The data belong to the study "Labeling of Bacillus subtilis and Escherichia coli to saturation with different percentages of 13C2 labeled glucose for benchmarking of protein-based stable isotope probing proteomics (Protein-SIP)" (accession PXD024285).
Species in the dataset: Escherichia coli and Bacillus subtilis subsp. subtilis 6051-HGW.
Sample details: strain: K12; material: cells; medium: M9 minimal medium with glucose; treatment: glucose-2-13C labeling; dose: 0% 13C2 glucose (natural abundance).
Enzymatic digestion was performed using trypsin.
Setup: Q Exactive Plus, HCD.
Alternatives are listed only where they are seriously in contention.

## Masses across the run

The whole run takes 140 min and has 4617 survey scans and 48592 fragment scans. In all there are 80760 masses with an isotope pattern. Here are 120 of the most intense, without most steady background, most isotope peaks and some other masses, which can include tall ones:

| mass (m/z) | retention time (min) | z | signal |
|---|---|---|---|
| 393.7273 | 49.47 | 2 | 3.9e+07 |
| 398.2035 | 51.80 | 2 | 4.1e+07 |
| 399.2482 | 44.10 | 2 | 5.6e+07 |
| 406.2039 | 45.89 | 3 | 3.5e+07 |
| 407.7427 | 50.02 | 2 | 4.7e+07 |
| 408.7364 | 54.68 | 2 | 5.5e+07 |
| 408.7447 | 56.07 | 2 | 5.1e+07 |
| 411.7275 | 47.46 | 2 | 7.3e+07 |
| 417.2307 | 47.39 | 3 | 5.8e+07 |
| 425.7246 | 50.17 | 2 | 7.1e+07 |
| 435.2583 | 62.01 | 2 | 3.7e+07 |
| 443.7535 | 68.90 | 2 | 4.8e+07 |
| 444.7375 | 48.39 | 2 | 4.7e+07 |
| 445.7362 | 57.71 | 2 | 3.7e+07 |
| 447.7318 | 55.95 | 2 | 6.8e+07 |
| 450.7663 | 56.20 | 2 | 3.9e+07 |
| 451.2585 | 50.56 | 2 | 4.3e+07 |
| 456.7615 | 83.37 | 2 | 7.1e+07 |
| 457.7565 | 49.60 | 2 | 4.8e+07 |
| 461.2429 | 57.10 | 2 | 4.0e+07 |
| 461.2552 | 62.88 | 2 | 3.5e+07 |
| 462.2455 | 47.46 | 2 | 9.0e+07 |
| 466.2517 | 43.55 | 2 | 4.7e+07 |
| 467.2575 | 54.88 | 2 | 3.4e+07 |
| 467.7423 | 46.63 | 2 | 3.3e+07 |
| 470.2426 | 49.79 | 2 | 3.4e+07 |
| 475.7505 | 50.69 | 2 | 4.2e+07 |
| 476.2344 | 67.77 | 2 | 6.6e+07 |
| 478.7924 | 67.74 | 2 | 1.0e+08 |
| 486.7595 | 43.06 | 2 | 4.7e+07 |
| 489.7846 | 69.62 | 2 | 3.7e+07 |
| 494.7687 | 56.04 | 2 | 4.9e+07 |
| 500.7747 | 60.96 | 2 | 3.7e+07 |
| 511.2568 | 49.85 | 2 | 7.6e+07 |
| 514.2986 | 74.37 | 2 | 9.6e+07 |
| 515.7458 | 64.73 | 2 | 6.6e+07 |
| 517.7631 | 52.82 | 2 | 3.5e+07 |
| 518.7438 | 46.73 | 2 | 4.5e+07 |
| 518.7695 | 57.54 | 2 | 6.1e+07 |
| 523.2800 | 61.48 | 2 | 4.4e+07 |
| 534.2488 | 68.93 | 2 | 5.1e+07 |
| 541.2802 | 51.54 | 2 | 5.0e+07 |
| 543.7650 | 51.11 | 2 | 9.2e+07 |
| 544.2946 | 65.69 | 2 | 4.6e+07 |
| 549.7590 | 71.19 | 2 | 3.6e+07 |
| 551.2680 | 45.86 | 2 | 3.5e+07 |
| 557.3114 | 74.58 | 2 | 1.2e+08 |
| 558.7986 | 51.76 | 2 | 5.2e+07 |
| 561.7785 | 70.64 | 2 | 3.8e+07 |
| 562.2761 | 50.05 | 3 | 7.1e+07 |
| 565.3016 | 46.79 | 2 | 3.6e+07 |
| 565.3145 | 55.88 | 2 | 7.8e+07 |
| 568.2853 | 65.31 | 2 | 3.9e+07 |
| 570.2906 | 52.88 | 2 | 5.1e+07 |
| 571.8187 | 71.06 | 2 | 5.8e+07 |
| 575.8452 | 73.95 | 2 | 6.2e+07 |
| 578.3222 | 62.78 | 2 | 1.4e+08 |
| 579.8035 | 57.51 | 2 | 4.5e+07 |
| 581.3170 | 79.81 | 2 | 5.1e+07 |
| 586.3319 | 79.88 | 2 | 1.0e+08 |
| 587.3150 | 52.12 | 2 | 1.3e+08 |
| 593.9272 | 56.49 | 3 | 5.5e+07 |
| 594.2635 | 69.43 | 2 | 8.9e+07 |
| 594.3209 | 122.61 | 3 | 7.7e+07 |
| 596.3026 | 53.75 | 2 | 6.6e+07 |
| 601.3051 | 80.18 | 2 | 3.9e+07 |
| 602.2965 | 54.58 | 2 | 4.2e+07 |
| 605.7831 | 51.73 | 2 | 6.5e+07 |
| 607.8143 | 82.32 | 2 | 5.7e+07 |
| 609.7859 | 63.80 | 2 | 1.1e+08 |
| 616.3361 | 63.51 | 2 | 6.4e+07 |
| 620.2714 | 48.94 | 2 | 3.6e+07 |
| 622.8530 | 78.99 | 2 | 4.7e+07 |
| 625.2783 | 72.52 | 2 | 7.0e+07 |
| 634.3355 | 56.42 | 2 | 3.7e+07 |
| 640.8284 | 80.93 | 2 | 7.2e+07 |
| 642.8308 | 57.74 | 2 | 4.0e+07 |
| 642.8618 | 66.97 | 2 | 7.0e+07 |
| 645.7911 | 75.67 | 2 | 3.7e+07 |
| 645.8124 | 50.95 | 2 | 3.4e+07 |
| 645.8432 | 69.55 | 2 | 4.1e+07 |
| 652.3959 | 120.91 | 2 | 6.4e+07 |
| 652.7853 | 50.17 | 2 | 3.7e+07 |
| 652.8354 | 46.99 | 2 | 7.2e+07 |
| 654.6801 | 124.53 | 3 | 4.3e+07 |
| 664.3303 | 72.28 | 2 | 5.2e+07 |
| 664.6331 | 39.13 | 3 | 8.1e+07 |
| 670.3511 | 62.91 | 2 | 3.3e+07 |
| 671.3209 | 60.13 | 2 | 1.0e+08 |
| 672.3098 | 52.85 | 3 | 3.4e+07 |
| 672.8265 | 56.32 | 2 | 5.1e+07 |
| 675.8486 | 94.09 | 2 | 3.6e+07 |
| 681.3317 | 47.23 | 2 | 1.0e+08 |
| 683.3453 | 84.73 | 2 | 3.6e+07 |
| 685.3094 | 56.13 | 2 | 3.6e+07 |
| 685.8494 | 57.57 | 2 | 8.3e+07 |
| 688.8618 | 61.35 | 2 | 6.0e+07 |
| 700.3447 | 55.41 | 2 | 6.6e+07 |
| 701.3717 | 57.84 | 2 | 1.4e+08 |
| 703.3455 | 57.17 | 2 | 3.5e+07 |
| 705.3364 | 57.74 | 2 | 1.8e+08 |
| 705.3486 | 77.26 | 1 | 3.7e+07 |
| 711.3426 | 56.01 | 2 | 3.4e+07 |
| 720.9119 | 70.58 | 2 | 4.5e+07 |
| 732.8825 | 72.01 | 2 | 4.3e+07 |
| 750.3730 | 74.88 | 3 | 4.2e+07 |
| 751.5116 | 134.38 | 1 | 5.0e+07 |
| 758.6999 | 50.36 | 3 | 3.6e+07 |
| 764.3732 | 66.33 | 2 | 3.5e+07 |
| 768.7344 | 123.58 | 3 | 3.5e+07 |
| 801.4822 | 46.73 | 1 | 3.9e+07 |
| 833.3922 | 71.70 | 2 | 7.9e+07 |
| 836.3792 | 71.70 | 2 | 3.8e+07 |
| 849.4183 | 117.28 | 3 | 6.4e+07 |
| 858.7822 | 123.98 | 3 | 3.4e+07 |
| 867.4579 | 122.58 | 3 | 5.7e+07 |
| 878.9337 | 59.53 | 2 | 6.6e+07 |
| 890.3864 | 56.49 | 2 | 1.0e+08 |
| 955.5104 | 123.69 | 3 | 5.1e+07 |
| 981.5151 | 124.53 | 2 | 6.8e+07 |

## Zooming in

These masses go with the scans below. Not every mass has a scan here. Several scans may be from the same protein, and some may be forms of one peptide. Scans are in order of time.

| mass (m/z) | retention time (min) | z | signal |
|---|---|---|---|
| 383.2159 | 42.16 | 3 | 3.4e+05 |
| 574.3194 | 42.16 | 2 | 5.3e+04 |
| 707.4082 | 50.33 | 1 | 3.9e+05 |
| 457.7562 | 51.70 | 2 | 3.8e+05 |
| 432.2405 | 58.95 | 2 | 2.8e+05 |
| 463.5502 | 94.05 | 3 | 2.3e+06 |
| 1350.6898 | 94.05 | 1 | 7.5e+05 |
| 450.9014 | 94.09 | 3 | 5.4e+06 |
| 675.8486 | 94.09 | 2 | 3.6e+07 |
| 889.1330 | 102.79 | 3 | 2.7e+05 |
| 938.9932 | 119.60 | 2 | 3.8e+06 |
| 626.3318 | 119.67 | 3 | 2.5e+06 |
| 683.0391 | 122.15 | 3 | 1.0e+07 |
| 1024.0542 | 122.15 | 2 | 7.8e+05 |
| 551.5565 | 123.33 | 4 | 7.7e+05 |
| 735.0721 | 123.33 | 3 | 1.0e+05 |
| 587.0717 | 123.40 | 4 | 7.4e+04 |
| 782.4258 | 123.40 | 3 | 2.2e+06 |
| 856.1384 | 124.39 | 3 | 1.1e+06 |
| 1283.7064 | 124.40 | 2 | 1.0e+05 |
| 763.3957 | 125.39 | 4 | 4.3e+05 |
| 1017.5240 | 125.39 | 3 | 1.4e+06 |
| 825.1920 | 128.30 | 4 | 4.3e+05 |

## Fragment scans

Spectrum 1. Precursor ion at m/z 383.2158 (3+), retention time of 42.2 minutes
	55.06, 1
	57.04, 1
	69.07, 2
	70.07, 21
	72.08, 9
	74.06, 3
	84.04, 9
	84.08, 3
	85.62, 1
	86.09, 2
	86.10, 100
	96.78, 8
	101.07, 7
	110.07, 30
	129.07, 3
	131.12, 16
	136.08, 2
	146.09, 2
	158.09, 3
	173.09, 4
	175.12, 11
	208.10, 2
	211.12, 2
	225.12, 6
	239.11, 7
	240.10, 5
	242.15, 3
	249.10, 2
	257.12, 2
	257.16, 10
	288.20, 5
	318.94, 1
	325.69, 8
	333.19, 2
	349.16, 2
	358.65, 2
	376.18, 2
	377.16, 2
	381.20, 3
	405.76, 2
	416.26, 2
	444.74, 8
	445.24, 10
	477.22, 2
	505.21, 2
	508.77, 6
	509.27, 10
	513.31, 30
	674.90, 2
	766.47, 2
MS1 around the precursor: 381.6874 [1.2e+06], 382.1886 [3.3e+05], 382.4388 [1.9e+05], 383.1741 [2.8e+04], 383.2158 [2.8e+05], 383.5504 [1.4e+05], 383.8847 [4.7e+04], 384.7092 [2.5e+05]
Fragment matches: imm. P = 70.07, imm. Q-NH3 = 84.04, imm. L/I = 86.10, imm. Q = 101.07, imm. H = 110.07, y1-NH3 = 158.09, y1 = 175.12, b2-NH3 = 225.12, b2 = 242.15, internal-QQ = 257.12, y4^2+ = 257.16, y2 = 288.20, y5^2+ = 325.69, y6-NH3^2+ = 381.20, y3 = 416.26, y7-NH3^2+ = 445.24, y8-NH3^2+ = 509.27, y4 = 513.31
Possible identities:
1) LQQQHPQLR, probability 0.99

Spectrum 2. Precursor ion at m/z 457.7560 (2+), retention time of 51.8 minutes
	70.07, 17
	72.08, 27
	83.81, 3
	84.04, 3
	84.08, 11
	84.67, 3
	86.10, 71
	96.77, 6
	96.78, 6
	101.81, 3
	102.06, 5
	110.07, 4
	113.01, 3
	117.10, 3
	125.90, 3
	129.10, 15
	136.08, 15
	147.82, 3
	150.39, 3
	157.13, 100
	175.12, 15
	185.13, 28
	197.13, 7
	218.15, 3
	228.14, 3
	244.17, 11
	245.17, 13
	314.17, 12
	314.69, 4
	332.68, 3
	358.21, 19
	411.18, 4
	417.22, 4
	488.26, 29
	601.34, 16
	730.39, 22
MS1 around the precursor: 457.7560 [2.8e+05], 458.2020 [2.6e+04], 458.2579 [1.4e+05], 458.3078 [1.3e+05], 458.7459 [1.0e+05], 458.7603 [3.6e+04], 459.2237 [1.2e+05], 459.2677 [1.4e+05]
Fragment matches: imm. E-H2O = 84.04, imm. L/I = 86.10, imm. E = 102.06, a2 = 157.13, y1 = 175.12, b2 = 185.13, b3 = 314.17, y3 = 417.22, y4 = 488.26, y5 = 601.34, y6 = 730.39
Possible identities:
1) AIELANQR, probability 0.99

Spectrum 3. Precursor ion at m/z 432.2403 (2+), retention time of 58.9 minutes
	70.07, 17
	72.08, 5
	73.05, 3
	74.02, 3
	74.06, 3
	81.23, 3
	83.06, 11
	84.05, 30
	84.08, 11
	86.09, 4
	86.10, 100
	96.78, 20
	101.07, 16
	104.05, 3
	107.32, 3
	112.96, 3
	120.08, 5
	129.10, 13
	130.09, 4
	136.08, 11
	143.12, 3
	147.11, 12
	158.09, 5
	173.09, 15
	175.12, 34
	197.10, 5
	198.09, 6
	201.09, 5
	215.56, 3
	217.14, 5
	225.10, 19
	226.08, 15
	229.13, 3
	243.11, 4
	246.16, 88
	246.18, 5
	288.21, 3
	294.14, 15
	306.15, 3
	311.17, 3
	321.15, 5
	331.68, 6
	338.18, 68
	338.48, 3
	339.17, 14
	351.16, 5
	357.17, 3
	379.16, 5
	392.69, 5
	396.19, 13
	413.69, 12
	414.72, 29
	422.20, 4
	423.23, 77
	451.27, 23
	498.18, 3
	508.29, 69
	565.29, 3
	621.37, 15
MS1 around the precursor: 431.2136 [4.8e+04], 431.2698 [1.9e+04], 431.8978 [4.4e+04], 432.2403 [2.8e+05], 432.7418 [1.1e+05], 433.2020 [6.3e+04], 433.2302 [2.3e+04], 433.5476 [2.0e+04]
Fragment matches: imm. Q-NH3 = 84.05, imm. L/I = 86.10, a1 = 101.07, imm. Y = 136.08, y1-NH3 = 158.09, y1 = 175.12, b2-H2O = 225.10, b2-NH3 = 226.08, b2 = 243.11, y2-NH3 = 321.15, y2 = 338.18, b3-NH3 = 339.17, b4-NH3 = 396.19, prec-H2O^2+ = 423.23, y3 = 451.27, y4 = 508.29, y5 = 621.37
Possible identities:
1) QNLGIYR, probability 0.99

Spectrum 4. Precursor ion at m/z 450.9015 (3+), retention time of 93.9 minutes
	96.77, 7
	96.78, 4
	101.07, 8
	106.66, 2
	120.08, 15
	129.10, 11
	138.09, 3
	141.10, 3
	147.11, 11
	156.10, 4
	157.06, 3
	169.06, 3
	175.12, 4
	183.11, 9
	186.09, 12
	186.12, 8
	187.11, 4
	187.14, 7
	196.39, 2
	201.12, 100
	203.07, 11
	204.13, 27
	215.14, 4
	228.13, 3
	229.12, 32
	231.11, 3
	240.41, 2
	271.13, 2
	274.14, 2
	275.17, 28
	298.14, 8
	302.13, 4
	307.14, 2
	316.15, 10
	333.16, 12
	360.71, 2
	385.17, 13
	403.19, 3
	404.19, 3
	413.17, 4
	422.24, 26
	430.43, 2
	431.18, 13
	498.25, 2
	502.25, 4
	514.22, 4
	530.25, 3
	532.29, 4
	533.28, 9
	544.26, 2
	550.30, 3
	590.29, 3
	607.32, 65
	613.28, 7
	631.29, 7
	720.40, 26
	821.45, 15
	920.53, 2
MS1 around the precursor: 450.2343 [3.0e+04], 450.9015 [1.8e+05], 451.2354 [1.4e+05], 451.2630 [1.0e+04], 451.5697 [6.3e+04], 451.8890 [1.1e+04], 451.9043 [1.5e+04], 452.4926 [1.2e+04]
Fragment matches: imm. Q = 101.07, imm. F = 120.08, y1-H2O = 129.10, y3^2+ = 138.09, y1 = 147.11, internal-GQ = 186.09, y2-H2O = 186.12, y2-NH3 = 187.11, internal-TL-CO = 187.14, a2 = 201.12, internal-SD = 203.07, y2 = 204.13, internal-TL = 215.14, b2 = 229.12, y3 = 275.17, b3-H2O = 298.14, internal-SDV = 302.13, b3 = 316.15, internal-GQF = 333.16, y7^2+ = 360.71, a4 = 403.19, b4-H2O = 413.17, y4 = 422.24, b4 = 431.18, a5 = 502.25, b5 = 530.25, y5-NH3 = 533.28, y5 = 550.30, y6-NH3 = 590.29, y6 = 607.32, b6-H2O = 613.28, b6 = 631.29, y7 = 720.40, y8 = 821.45
Possible identities:
1) DLSDVTLGQFAGK, probability 0.99

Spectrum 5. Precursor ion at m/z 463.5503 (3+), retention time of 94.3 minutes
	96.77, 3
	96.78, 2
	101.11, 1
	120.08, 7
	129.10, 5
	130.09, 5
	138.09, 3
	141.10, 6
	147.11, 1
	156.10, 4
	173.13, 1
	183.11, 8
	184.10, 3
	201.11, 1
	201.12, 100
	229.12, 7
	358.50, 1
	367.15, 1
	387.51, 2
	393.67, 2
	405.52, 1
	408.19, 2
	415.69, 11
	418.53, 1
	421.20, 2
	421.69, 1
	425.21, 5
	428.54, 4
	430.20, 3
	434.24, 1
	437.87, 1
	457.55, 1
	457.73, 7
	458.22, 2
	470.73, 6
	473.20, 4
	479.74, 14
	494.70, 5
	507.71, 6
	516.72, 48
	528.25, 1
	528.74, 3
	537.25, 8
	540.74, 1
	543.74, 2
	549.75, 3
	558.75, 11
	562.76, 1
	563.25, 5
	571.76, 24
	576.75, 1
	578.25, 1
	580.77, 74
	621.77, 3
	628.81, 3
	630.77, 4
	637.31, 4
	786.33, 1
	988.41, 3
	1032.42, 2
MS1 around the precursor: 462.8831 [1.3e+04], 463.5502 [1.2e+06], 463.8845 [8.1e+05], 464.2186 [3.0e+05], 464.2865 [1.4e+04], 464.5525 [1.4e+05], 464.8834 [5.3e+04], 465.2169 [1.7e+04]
Fragment matches: no assignments
Possible identities: none found

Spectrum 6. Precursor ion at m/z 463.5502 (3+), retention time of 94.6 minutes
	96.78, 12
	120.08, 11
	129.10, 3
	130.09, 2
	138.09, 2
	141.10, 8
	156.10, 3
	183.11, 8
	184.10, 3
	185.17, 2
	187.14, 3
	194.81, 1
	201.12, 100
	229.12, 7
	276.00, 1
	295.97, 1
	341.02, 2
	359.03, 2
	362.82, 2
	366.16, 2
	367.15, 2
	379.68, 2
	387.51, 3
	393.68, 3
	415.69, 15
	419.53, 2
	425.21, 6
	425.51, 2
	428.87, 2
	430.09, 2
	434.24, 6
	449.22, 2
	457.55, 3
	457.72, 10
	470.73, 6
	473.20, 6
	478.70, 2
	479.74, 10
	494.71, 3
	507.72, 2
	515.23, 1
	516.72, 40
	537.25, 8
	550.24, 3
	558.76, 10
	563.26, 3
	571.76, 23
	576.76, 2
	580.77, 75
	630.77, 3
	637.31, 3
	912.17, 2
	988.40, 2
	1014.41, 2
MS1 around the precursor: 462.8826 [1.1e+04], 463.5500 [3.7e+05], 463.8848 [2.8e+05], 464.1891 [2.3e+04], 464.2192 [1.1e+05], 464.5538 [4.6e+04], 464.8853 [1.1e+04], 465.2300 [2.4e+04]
Fragment matches: no assignments
Possible identities: not identified

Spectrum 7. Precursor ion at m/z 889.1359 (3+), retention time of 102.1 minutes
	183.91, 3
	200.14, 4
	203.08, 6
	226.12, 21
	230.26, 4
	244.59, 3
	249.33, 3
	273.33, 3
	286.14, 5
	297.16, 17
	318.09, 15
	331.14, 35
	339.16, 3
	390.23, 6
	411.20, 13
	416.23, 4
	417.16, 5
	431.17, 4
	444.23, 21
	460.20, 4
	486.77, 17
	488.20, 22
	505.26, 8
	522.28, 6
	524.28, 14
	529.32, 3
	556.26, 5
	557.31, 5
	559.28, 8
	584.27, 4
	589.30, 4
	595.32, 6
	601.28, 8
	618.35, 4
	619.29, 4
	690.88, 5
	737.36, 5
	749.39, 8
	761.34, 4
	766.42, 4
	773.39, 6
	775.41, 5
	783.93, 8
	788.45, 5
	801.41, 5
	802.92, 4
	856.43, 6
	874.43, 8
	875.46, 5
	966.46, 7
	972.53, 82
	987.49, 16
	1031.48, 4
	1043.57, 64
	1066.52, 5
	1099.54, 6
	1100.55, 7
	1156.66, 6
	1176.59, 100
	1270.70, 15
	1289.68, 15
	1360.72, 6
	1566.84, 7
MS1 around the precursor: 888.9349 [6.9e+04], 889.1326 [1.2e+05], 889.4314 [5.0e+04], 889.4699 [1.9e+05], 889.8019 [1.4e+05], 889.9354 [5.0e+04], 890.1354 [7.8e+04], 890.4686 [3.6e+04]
Fragment matches: y2-H2O = 200.14, b2 = 203.08, internal-PQ = 226.12, internal-QPA = 297.16, b3 = 331.14, y4 = 390.23, internal-PAQN = 411.20, a4 = 416.23, b4 = 444.23, y10^2+ = 486.77, y5 = 505.26, internal-PAQNI = 524.28, b5 = 557.31, internal-PAQNIA = 595.32, y6 = 618.35, y14-H2O^2+ = 690.88, b7 = 773.39, y16-NH3^2+ = 775.41, y16^2+ = 783.93, y8 = 788.45, b8-H2O = 856.43, b8 = 874.43, y10 = 972.53, y11 = 1043.57, b10 = 1099.54, y12 = 1156.66, y13 = 1270.70, y16 = 1566.84
Possible identities:
1) MAQILDTTPQPAQNIAPSAVIDATAK, probability 0.99

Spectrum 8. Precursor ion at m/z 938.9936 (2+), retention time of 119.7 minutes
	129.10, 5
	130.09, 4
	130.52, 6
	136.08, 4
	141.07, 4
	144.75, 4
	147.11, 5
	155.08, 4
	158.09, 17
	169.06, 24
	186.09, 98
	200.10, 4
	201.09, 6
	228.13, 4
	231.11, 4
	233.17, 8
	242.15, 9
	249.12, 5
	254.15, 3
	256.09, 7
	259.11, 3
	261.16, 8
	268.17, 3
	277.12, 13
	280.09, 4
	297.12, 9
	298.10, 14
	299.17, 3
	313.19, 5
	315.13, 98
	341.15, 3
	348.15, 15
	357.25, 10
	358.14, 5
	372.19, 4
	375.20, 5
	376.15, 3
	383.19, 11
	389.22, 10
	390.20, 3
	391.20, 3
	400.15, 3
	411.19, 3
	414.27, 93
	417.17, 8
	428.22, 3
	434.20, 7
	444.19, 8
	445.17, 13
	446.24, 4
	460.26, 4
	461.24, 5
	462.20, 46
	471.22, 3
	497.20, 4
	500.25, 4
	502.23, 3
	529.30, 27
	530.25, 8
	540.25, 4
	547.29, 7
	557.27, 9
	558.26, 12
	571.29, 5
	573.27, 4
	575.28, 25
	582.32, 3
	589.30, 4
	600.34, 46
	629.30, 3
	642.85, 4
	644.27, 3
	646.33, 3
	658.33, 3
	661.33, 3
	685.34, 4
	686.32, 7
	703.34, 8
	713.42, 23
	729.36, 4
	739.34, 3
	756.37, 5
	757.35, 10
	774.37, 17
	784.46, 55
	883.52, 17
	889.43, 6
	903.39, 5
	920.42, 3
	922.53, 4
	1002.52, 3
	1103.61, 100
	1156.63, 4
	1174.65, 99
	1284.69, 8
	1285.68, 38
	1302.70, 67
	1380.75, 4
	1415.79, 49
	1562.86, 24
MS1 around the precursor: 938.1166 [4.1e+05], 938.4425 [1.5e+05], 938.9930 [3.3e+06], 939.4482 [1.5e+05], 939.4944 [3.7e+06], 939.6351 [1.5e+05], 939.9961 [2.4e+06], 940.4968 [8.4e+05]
Fragment matches: y1-H2O = 129.10, y1-NH3 = 130.09, imm. Y = 136.08, y1 = 147.11, internal-GP = 155.08, a2 = 158.09, b2-NH3 = 169.06, b2 = 186.09, internal-QA = 200.10, internal-AE = 201.09, internal-GVA = 228.13, internal-FL-CO = 233.17, internal-LQ = 242.15, internal-EF-CO = 249.12, internal-EF-H2O = 259.11, internal-FL = 261.16, internal-GPL = 268.17, internal-EF = 277.12, b3-H2O = 297.12, b3-NH3 = 298.10, internal-LQA = 313.19, b3 = 315.13, internal-ADGP = 341.15, internal-AEF = 348.15, y3 = 357.25, internal-EFL-H2O = 372.19, internal-DGPL = 383.19, internal-FLQ = 389.22, internal-EFL = 390.20, internal-AYGV = 391.20, y4 = 414.27, a4 = 434.20, b4-H2O = 444.19, b4-NH3 = 445.17, internal-FLQA = 460.26, internal-AEFL = 461.24, b4 = 462.20, y5 = 529.30, a5 = 547.29, b5-H2O = 557.27, b5-NH3 = 558.26, b5 = 575.28, y6-H2O = 582.32, y6 = 600.34, y13-H2O^2+ = 642.85, b6-NH3 = 686.32, b6 = 703.34, y7 = 713.42, b7-H2O = 756.37, b7-NH3 = 757.35, b7 = 774.37, y8 = 784.46, y9 = 883.52, b8-NH3 = 920.42, y10-H2O = 922.53, y11 = 1103.61, y12-H2O = 1156.63, y12 = 1174.65, y13-H2O = 1284.69, y13-NH3 = 1285.68, y13 = 1302.70, y14 = 1415.79, y15 = 1562.86
Possible identities:
1) NAEFLQAYGVAIADGPLK, probability 0.99

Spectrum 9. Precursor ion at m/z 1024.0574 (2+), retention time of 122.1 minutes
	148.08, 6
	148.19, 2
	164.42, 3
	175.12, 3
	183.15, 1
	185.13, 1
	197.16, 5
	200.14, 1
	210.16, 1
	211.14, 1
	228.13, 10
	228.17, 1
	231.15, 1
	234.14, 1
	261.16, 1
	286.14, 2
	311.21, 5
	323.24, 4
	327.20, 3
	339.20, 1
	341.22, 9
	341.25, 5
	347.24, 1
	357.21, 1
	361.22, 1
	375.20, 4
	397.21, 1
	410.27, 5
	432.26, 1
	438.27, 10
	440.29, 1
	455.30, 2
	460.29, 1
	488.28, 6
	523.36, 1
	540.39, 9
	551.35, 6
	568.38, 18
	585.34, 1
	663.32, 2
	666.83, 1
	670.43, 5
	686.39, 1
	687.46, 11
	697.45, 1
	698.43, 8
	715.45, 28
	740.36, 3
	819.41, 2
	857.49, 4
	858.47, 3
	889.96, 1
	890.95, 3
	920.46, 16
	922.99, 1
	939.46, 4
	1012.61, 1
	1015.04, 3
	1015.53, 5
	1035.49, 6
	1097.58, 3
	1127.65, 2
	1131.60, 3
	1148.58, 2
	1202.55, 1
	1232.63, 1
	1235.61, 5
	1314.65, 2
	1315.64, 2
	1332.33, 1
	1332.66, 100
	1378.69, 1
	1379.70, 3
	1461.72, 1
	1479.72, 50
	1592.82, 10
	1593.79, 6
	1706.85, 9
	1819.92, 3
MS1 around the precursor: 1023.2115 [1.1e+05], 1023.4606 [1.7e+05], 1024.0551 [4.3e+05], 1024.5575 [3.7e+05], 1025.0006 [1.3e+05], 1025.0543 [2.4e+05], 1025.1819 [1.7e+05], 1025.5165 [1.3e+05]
Fragment matches: y1 = 175.12, internal-LN-CO = 200.14, b2-H2O = 210.16, b2-NH3 = 211.14, internal-LN = 228.13, b2 = 228.17, b3-H2O = 323.24, internal-VLN = 327.20, internal-LNI = 341.22, b3 = 341.25, y3 = 361.22, internal-NIF = 375.20, y4 = 432.26, b4-NH3 = 438.27, internal-VLNI = 440.29, b4 = 455.30, a5 = 540.39, b5-NH3 = 551.35, b5 = 568.38, y6 = 663.32, y13^2+ = 666.83, a6 = 687.46, b6-H2O = 697.45, b6-NH3 = 698.43, b6 = 715.45, y14^2+ = 740.36, y8 = 819.41, y9 = 920.46, b9 = 1012.61, prec-H2O^2+ = 1015.04, prec-NH3^2+ = 1015.53, y10 = 1035.49, b10 = 1127.65, y11 = 1148.58, y12 = 1235.61, y13-H2O = 1314.65, y13-NH3 = 1315.64, y13 = 1332.66, y14-H2O = 1461.72, y14 = 1479.72, y15 = 1592.82, y16 = 1706.85, y17 = 1819.92
Possible identities:
1) KVLNIFPSIDTGVC[Carbamidomethyl]AASVR, probability 0.99

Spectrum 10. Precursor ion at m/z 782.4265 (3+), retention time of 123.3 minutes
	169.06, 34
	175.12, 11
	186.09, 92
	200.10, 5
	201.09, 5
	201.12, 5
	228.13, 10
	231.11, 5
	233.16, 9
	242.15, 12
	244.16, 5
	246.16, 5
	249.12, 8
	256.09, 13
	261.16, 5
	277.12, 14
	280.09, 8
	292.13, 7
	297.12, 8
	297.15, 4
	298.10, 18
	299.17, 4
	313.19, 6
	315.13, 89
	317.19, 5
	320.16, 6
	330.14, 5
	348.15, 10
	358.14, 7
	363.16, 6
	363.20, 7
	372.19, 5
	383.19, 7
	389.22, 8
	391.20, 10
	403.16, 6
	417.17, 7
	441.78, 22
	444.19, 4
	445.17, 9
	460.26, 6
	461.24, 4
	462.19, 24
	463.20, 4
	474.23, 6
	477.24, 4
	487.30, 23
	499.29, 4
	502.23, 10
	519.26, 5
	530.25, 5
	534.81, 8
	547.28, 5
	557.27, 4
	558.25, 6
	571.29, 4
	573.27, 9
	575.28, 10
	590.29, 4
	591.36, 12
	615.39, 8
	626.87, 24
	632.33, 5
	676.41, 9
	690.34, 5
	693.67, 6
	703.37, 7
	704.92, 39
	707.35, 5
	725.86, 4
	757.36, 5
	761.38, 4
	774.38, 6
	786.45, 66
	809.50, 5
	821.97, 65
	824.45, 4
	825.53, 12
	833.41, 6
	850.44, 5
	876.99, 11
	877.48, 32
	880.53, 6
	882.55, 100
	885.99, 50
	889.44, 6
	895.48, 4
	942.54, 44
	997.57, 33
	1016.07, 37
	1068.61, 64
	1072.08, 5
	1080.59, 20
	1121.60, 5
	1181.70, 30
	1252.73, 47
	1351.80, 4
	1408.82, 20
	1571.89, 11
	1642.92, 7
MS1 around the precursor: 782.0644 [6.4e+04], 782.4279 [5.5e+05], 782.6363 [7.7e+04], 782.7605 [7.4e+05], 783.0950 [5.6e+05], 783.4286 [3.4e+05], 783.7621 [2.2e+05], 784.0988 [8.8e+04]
Against scan 8, this peptide measures about 468.29 Da heavier. Shared peaks include scan 8's b2, b3, b5 and b7. Moved by the same mass: that scan's y1 to 615.39 (y6 here), y3 to 825.53 (y8 here), y4 to 882.55 (y9 here), y5 to 997.57 (y10 here), y6 to 1068.61 (y11 here).
Fragment matches: b2-NH3 = 169.06, y1 = 175.12, b2 = 186.09, internal-QA = 200.10, internal-AE = 201.09, internal-GVA = 228.13, internal-FL-CO = 233.16, internal-LQ = 242.15, y2 = 246.16, internal-EF-CO = 249.12, internal-FL = 261.16, internal-EF = 277.12, internal-AYG = 292.13, b3-H2O = 297.12, b3-NH3 = 298.10, internal-LQA = 313.19, b3 = 315.13, y3 = 317.19, internal-YGV = 320.16, internal-AEF-H2O = 330.14, internal-AEF = 348.15, internal-QAY = 363.16, internal-DGPL = 383.19, internal-FLQ = 389.22, internal-AYGV = 391.20, y9^2+ = 441.78, b4-H2O = 444.19, b4-NH3 = 445.17, internal-FLQA = 460.26, y5 = 487.30, y10^2+ = 499.29, y11^2+ = 534.81, b5-H2O = 557.27, b5-NH3 = 558.25, b5 = 575.28, y12^2+ = 591.36, y6 = 615.39, y13^2+ = 626.87, y14^2+ = 676.41, y15^2+ = 704.92, b7 = 774.38, y16^2+ = 786.45, y17^2+ = 821.97, y8 = 825.53, y18-H2O^2+ = 876.99, y18-NH3^2+ = 877.48, y9 = 882.55, y18^2+ = 885.99, y19^2+ = 942.54, y10 = 997.57, y20^2+ = 1016.07, y11 = 1068.61, y21-NH3^2+ = 1072.08, y21^2+ = 1080.59, y12 = 1181.70, y13 = 1252.73, y14 = 1351.80, y15 = 1408.82, y16 = 1571.89, y17 = 1642.92
Possible identities:
1) NAEFLQAYGVAIADGPLKGLAAR, probability 0.99

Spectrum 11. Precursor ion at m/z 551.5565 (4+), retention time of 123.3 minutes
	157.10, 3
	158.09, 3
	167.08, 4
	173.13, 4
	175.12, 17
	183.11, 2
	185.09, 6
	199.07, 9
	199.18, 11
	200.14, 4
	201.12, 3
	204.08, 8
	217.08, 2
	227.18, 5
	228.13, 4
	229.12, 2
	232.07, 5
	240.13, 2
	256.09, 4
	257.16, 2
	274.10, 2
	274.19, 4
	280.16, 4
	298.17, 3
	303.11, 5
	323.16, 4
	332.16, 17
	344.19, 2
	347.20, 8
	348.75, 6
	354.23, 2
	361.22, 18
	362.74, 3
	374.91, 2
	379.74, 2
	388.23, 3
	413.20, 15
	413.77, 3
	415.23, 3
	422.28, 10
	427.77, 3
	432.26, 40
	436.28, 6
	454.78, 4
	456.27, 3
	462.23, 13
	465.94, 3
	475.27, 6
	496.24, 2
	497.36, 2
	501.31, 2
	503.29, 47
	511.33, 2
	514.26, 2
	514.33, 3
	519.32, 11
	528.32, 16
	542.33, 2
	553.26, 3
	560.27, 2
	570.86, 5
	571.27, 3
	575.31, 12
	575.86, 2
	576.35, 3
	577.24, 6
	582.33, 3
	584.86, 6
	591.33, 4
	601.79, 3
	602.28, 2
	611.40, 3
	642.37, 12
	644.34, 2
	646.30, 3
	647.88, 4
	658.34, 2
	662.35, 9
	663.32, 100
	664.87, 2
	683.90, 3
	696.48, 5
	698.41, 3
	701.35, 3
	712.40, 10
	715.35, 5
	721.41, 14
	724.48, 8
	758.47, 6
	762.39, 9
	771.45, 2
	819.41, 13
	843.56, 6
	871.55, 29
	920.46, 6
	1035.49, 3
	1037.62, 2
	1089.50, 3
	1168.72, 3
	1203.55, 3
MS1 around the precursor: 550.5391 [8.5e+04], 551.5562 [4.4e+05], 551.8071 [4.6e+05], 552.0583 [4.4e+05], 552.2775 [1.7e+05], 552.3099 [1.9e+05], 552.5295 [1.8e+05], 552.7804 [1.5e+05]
Against scan 9, this peptide measures about 156.10 Da heavier. Shared peaks include scan 9's y1, y3, y4, y6, y8, y9 and y10. Moved by the same mass: that scan's b3 to 497.36 (b4 here), b4 to 611.40 (b5 here), b5 to 724.48 (b6 here), b6 to 871.55 (b7 here), b9 to 1168.72 (b10 here).
Fragment matches: internal-GV = 157.10, y1-NH3 = 158.09, internal-PS-H2O = 167.08, internal-SI-CO = 173.13, y1 = 175.12, internal-SI-H2O = 183.11, internal-PS = 185.09, internal-DT-H2O = 199.07, internal-LN-CO = 200.14, internal-SI = 201.12, internal-C[Carbamidomethyl]A-CO = 204.08, internal-DT = 217.08, internal-LN = 228.13, internal-ID = 229.12, internal-C[Carbamidomethyl]A = 232.07, internal-DTG-H2O = 256.09, y2-NH3 = 257.16, internal-DTG = 274.10, y2 = 274.19, internal-PSI-H2O = 280.16, internal-PSI = 298.17, internal-C[Carbamidomethyl]AA = 303.11, y6-H2O^2+ = 323.16, y6^2+ = 332.16, y3-NH3 = 344.19, b6-NH3^2+ = 354.23, y3 = 361.22, b6^2+ = 362.74, internal-PSID = 413.20, y4-NH3 = 415.23, b7-NH3^2+ = 427.77, y4 = 432.26, b7^2+ = 436.28, b4 = 497.36, y5 = 503.29, b9-H2O^2+ = 519.32, b9^2+ = 528.32, internal-PSIDTG = 571.27, b10-H2O^2+ = 575.86, b10-NH3^2+ = 576.35, b10^2+ = 584.86, b5 = 611.40, b11^2+ = 642.37, y6-NH3 = 646.30, y6 = 663.32, b12-H2O^2+ = 683.90, a6 = 696.48, b13-H2O^2+ = 712.40, b13^2+ = 721.41, b6 = 724.48, y7 = 762.39, y8 = 819.41, a7 = 843.56, b7 = 871.55, y9 = 920.46, y10 = 1035.49, b9-H2O = 1037.62, b10 = 1168.72
Possible identities:
1) RKVLNIFPSIDTGVC[Carbamidomethyl]AASVR, probability 0.99

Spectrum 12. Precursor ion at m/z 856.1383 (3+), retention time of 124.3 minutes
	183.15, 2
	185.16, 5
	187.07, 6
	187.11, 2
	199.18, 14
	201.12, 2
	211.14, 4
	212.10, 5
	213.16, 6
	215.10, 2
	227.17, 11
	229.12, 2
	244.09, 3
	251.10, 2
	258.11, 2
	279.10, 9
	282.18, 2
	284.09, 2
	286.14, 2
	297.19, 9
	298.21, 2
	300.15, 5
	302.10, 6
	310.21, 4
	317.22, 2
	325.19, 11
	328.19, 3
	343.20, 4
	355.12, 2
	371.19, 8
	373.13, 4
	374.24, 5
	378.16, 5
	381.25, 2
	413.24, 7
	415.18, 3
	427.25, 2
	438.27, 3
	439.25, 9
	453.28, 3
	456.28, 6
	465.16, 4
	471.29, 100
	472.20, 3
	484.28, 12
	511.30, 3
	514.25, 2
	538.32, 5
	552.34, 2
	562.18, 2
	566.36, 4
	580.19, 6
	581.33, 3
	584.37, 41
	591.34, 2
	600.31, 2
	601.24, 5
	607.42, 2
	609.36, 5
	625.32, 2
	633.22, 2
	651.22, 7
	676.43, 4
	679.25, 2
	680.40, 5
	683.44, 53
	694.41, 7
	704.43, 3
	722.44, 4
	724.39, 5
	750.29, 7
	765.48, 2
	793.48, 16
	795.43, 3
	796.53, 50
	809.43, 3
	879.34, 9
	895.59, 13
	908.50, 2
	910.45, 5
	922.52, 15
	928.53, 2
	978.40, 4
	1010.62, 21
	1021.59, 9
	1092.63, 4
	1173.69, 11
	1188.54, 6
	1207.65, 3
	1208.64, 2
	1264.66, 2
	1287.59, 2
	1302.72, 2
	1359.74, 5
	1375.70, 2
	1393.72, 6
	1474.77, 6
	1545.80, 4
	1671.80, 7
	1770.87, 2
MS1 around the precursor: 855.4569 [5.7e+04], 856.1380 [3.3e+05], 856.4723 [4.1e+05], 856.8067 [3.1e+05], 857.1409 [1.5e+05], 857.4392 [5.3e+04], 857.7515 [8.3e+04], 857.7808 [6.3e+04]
Fragment matches: internal-PL-CO = 183.15, internal-LV-CO = 185.16, internal-AD = 187.07, internal-DV-CO = 187.11, a2 = 199.18, internal-VE-CO = 201.12, internal-PL = 211.14, internal-PGG = 212.10, internal-LV = 213.16, internal-DV = 215.10, b2 = 227.17, internal-VE = 229.12, internal-ADG = 244.09, internal-YD-CO = 251.10, internal-ADA = 258.11, internal-YD = 279.10, internal-APL = 282.18, internal-DGE-H2O = 284.09, internal-VAD = 286.14, b3 = 298.21, internal-LAD = 300.15, internal-DGE = 302.10, internal-PLV = 310.21, y3 = 317.22, internal-LPGG = 325.19, internal-VEV = 328.19, internal-LADA = 371.19, internal-ADGE = 373.13, y4 = 374.24, internal-YDV = 378.16, internal-APLV = 381.25, b4 = 413.24, internal-EVAD = 415.18, internal-DVIV = 427.25, internal-PLVE = 439.25, a5 = 456.28, internal-DGEY = 465.16, y5 = 471.29, b5 = 484.28, internal-PLVEV = 538.32, b6 = 581.33, y6 = 584.37, internal-PLVEVA = 609.36, y7 = 683.44, b7 = 694.41, a8 = 765.48, b8 = 793.48, y8 = 796.53, y9 = 895.59, b9 = 922.52, y10 = 1010.62, b10 = 1021.59, b11 = 1092.63, y11 = 1173.69, b12 = 1207.65, b13 = 1264.66, y12 = 1302.72, y13 = 1359.74, b14-H2O = 1375.70, b14 = 1393.72, y14 = 1474.77, y15 = 1545.80, b16 = 1671.80, b17 = 1770.87
Possible identities:
1) LLADAPLVEVADGEYDVIVLPGGIK, probability 0.99

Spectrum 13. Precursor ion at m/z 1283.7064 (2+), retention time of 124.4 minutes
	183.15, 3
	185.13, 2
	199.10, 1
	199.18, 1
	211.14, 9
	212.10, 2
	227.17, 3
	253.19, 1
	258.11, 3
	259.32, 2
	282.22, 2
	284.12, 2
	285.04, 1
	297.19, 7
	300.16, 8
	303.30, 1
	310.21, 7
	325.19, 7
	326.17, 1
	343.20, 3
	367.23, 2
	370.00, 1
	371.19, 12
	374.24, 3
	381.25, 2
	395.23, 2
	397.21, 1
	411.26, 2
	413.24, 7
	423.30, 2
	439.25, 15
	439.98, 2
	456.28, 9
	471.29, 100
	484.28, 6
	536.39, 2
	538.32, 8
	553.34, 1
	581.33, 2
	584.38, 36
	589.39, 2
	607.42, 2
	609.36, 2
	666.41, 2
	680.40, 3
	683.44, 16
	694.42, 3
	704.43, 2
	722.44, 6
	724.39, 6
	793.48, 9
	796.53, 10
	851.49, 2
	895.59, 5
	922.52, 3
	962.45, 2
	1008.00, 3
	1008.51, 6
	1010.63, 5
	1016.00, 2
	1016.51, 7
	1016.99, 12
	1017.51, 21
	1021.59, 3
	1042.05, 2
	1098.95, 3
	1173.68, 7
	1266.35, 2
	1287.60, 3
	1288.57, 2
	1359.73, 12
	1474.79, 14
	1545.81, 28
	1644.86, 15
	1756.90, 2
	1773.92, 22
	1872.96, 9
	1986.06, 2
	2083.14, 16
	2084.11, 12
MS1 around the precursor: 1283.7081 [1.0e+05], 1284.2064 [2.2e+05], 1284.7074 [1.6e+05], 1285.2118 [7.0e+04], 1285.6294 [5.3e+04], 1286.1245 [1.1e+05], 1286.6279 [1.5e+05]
The same neutral mass as scan 12, at another charge and at about the same time. Shared peaks include that scan's y7, y8, y9, y10, y11, y13, y14 and y15.
Fragment matches: internal-PL-CO = 183.15, internal-LA = 185.13, a2 = 199.18, internal-PL = 211.14, internal-PGG = 212.10, b2 = 227.17, internal-ADA = 258.11, internal-DAP = 284.12, internal-LAD = 300.16, internal-PLV = 310.21, internal-LPGG = 325.19, internal-VLPG = 367.23, internal-LADA = 371.19, y4 = 374.24, internal-APLV = 381.25, b4-H2O = 395.23, internal-DAPL = 397.21, b4 = 413.24, internal-IVLP = 423.30, internal-PLVE = 439.25, a5 = 456.28, y5 = 471.29, b5 = 484.28, internal-PLVEV = 538.32, b6 = 581.33, y6 = 584.38, y7-NH3 = 666.41, y7 = 683.44, b7 = 694.42, b8 = 793.48, y8 = 796.53, y9 = 895.59, b9 = 922.52, y10 = 1010.63, b10 = 1021.59, y20^2+ = 1042.05, y11 = 1173.68, y13 = 1359.73, y14 = 1474.79, y15 = 1545.81, y16 = 1644.86, y17-NH3 = 1756.90, y17 = 1773.92, y18 = 1872.96, y19 = 1986.06, y20 = 2083.14
Possible identities:
1) LLADAPLVEVADGEYDVIVLPGGIK, probability 0.99

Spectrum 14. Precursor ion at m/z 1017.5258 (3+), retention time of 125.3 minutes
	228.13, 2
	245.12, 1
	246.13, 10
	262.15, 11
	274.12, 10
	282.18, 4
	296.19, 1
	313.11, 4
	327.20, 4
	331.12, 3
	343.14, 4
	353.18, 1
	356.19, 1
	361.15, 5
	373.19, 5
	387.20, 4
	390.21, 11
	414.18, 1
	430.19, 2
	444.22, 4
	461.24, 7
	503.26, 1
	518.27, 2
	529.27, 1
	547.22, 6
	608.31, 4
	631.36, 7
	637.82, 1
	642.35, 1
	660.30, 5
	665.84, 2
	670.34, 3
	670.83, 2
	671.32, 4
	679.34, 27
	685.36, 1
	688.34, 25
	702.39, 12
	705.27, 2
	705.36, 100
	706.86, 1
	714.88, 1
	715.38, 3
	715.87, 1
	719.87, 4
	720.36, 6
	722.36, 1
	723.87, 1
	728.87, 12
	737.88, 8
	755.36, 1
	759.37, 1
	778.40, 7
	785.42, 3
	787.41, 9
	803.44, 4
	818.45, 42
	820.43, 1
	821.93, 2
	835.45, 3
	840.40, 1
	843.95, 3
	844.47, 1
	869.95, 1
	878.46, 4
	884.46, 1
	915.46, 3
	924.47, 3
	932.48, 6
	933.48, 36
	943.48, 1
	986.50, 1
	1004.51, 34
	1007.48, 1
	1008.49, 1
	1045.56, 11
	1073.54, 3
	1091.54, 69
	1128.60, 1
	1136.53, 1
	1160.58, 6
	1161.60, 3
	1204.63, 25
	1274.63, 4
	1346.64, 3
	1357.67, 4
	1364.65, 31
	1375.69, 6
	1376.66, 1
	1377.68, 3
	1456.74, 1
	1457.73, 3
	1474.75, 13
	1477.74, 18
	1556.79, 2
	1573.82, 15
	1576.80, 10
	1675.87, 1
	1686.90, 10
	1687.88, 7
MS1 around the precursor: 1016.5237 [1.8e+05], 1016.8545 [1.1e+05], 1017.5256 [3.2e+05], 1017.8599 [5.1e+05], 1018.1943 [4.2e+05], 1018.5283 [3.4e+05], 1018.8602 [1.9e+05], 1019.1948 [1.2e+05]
Fragment matches: y2-NH3 = 245.12, internal-LC[Carbamidomethyl]-CO = 246.13, y2 = 262.15, internal-LC[Carbamidomethyl] = 274.12, internal-DNT-H2O = 313.11, internal-DNT = 331.12, internal-C[Carbamidomethyl]IS-H2O = 343.14, y6^2+ = 353.18, internal-NQL = 356.19, internal-C[Carbamidomethyl]IS = 361.15, b3-NH3 = 373.19, b3 = 390.21, internal-DNTV = 430.19, y4-NH3 = 444.22, y4 = 461.24, internal-FNQL = 503.26, b4 = 518.27, y5 = 608.31, b5 = 631.36, b11^2+ = 637.82, b12-H2O^2+ = 679.34, b6-NH3 = 685.36, b12^2+ = 688.34, b6 = 702.39, y6 = 705.36, b13-H2O^2+ = 728.87, b13^2+ = 737.88, b14-H2O^2+ = 778.40, b14^2+ = 787.41, b7 = 803.44, y7 = 818.45, b15-NH3^2+ = 835.45, b15^2+ = 843.95, b8 = 932.48, y8 = 933.48, y9-H2O = 986.50, y9 = 1004.51, b9 = 1045.56, y10-H2O = 1073.54, y10 = 1091.54, b10 = 1160.58, y11 = 1204.63, b11 = 1274.63, y12-H2O = 1346.64, b12-H2O = 1357.67, y12 = 1364.65, b12 = 1375.69, b13-H2O = 1456.74, b13-NH3 = 1457.73, b13 = 1474.75, y13 = 1477.74, b14-NH3 = 1556.79, b14 = 1573.82, y14 = 1576.80, y15 = 1675.87, b15 = 1686.90
Possible identities:
1) KFNQLATEIDNTVVLC[Carbamidomethyl]ISADLPFAQSR, probability 0.99

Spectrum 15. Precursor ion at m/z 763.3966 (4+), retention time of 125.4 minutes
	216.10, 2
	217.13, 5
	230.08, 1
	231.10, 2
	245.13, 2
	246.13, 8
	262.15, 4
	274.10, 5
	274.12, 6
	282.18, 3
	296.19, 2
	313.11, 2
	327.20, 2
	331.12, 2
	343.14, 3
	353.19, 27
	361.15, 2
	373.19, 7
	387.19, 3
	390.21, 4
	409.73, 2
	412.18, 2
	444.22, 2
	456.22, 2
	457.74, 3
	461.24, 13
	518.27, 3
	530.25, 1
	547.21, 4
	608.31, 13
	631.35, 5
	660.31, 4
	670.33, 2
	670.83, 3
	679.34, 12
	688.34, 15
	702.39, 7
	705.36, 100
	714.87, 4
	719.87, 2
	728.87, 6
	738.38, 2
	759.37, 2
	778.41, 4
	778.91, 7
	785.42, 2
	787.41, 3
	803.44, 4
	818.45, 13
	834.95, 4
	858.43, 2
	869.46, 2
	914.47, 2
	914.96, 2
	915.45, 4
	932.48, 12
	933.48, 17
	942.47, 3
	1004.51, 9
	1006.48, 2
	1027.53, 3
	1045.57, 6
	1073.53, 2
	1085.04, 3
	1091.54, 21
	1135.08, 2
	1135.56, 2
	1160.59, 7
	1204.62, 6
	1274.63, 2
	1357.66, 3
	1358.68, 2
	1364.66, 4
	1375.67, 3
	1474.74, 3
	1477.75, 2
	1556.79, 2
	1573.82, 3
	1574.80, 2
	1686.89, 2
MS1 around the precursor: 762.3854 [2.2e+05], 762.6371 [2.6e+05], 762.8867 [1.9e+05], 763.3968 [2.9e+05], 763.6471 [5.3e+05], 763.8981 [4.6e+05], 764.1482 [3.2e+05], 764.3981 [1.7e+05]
Same neutral mass as scan 14, at another charge and at about the same time. Recurring here: that scan's y6^2+, y7, y8, y9, y10, y11, y12 and y13.
Fragment matches: internal-NT = 216.10, internal-DN = 230.08, internal-TE = 231.10, y2-NH3 = 245.13, internal-LC[Carbamidomethyl]-CO = 246.13, y2 = 262.15, internal-SAD = 274.10, internal-LC[Carbamidomethyl] = 274.12, internal-DNT-H2O = 313.11, internal-DNT = 331.12, internal-C[Carbamidomethyl]IS-H2O = 343.14, y6^2+ = 353.19, internal-C[Carbamidomethyl]IS = 361.15, b3-NH3 = 373.19, b3 = 390.21, y7^2+ = 409.73, y4-NH3 = 444.22, b8-H2O^2+ = 457.74, y4 = 461.24, b4 = 518.27, y5 = 608.31, b5 = 631.35, b12-H2O^2+ = 679.34, b12^2+ = 688.34, b6 = 702.39, y6 = 705.36, b13-H2O^2+ = 728.87, b14-H2O^2+ = 778.41, b14-NH3^2+ = 778.91, b7-H2O = 785.42, b14^2+ = 787.41, b7 = 803.44, y7 = 818.45, b15-H2O^2+ = 834.95, b8-H2O = 914.47, b16-H2O^2+ = 914.96, b8-NH3 = 915.45, b8 = 932.48, y8 = 933.48, y9 = 1004.51, b9 = 1045.57, y10-H2O = 1073.53, y10 = 1091.54, b10 = 1160.59, y11 = 1204.62, b11 = 1274.63, b12-H2O = 1357.66, y12 = 1364.66, b12 = 1375.67, b13 = 1474.74, y13 = 1477.75, b14-NH3 = 1556.79, b14 = 1573.82, b15 = 1686.89
Possible identities:
1) KFNQLATEIDNTVVLC[Carbamidomethyl]ISADLPFAQSR, probability 0.99

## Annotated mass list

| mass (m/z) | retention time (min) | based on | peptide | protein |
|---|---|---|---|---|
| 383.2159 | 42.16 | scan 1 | LQQQHPQLR | xseA |
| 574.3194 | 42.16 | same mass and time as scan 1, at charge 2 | LQQQHPQLR | xseA |
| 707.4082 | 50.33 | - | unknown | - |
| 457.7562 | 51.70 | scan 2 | AIELANQR | xseA |
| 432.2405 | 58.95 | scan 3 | QNLGIYR | ubiD |
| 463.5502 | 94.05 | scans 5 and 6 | unknown | - |
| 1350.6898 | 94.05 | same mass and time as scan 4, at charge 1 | DLSDVTLGQFAGK | tpx |
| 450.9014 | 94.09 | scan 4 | DLSDVTLGQFAGK | tpx |
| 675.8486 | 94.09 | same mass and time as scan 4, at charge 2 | DLSDVTLGQFAGK | tpx |
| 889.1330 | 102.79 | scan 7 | MAQILDTTPQPAQNIAPSAVIDATAK | lpxD |
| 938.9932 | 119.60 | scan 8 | NAEFLQAYGVAIADGPLK | tpx |
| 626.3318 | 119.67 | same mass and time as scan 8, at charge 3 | NAEFLQAYGVAIADGPLK | tpx |
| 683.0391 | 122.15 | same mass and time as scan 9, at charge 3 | KVLNIFPSIDTGVC[Carbamidomethyl]AASVR | tpx |
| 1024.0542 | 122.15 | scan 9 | KVLNIFPSIDTGVC[Carbamidomethyl]AASVR | tpx |
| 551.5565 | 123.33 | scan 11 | RKVLNIFPSIDTGVC[Carbamidomethyl]AASVR | tpx |
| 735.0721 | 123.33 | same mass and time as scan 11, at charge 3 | RKVLNIFPSIDTGVC[Carbamidomethyl]AASVR | tpx |
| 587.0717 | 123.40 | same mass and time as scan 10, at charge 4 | NAEFLQAYGVAIADGPLKGLAAR | tpx |
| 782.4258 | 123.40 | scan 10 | NAEFLQAYGVAIADGPLKGLAAR | tpx |
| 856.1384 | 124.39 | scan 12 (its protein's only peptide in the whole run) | LLADAPLVEVADGEYDVIVLPGGIK | yajL (rests on one peptide) |
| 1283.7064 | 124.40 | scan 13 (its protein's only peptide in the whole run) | LLADAPLVEVADGEYDVIVLPGGIK | yajL (rests on one peptide) |
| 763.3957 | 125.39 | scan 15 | KFNQLATEIDNTVVLC[Carbamidomethyl]ISADLPFAQSR | tpx |
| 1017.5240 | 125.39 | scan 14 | KFNQLATEIDNTVVLC[Carbamidomethyl]ISADLPFAQSR | tpx |
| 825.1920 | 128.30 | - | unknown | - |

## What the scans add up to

- Scans 1 and 2: 2 peptides of Exodeoxyribonuclease 7 large subunit (xseA, P04994). These scans cover residues 188-195 and 303-311 of its 456 residues.
- Scans 4, 8, 9, 10, 11, 14 and 15: 6 peptides of Thiol peroxidase (tpx, P0A864). These scans cover residues 34-93 and 111-133 of its 168 residues.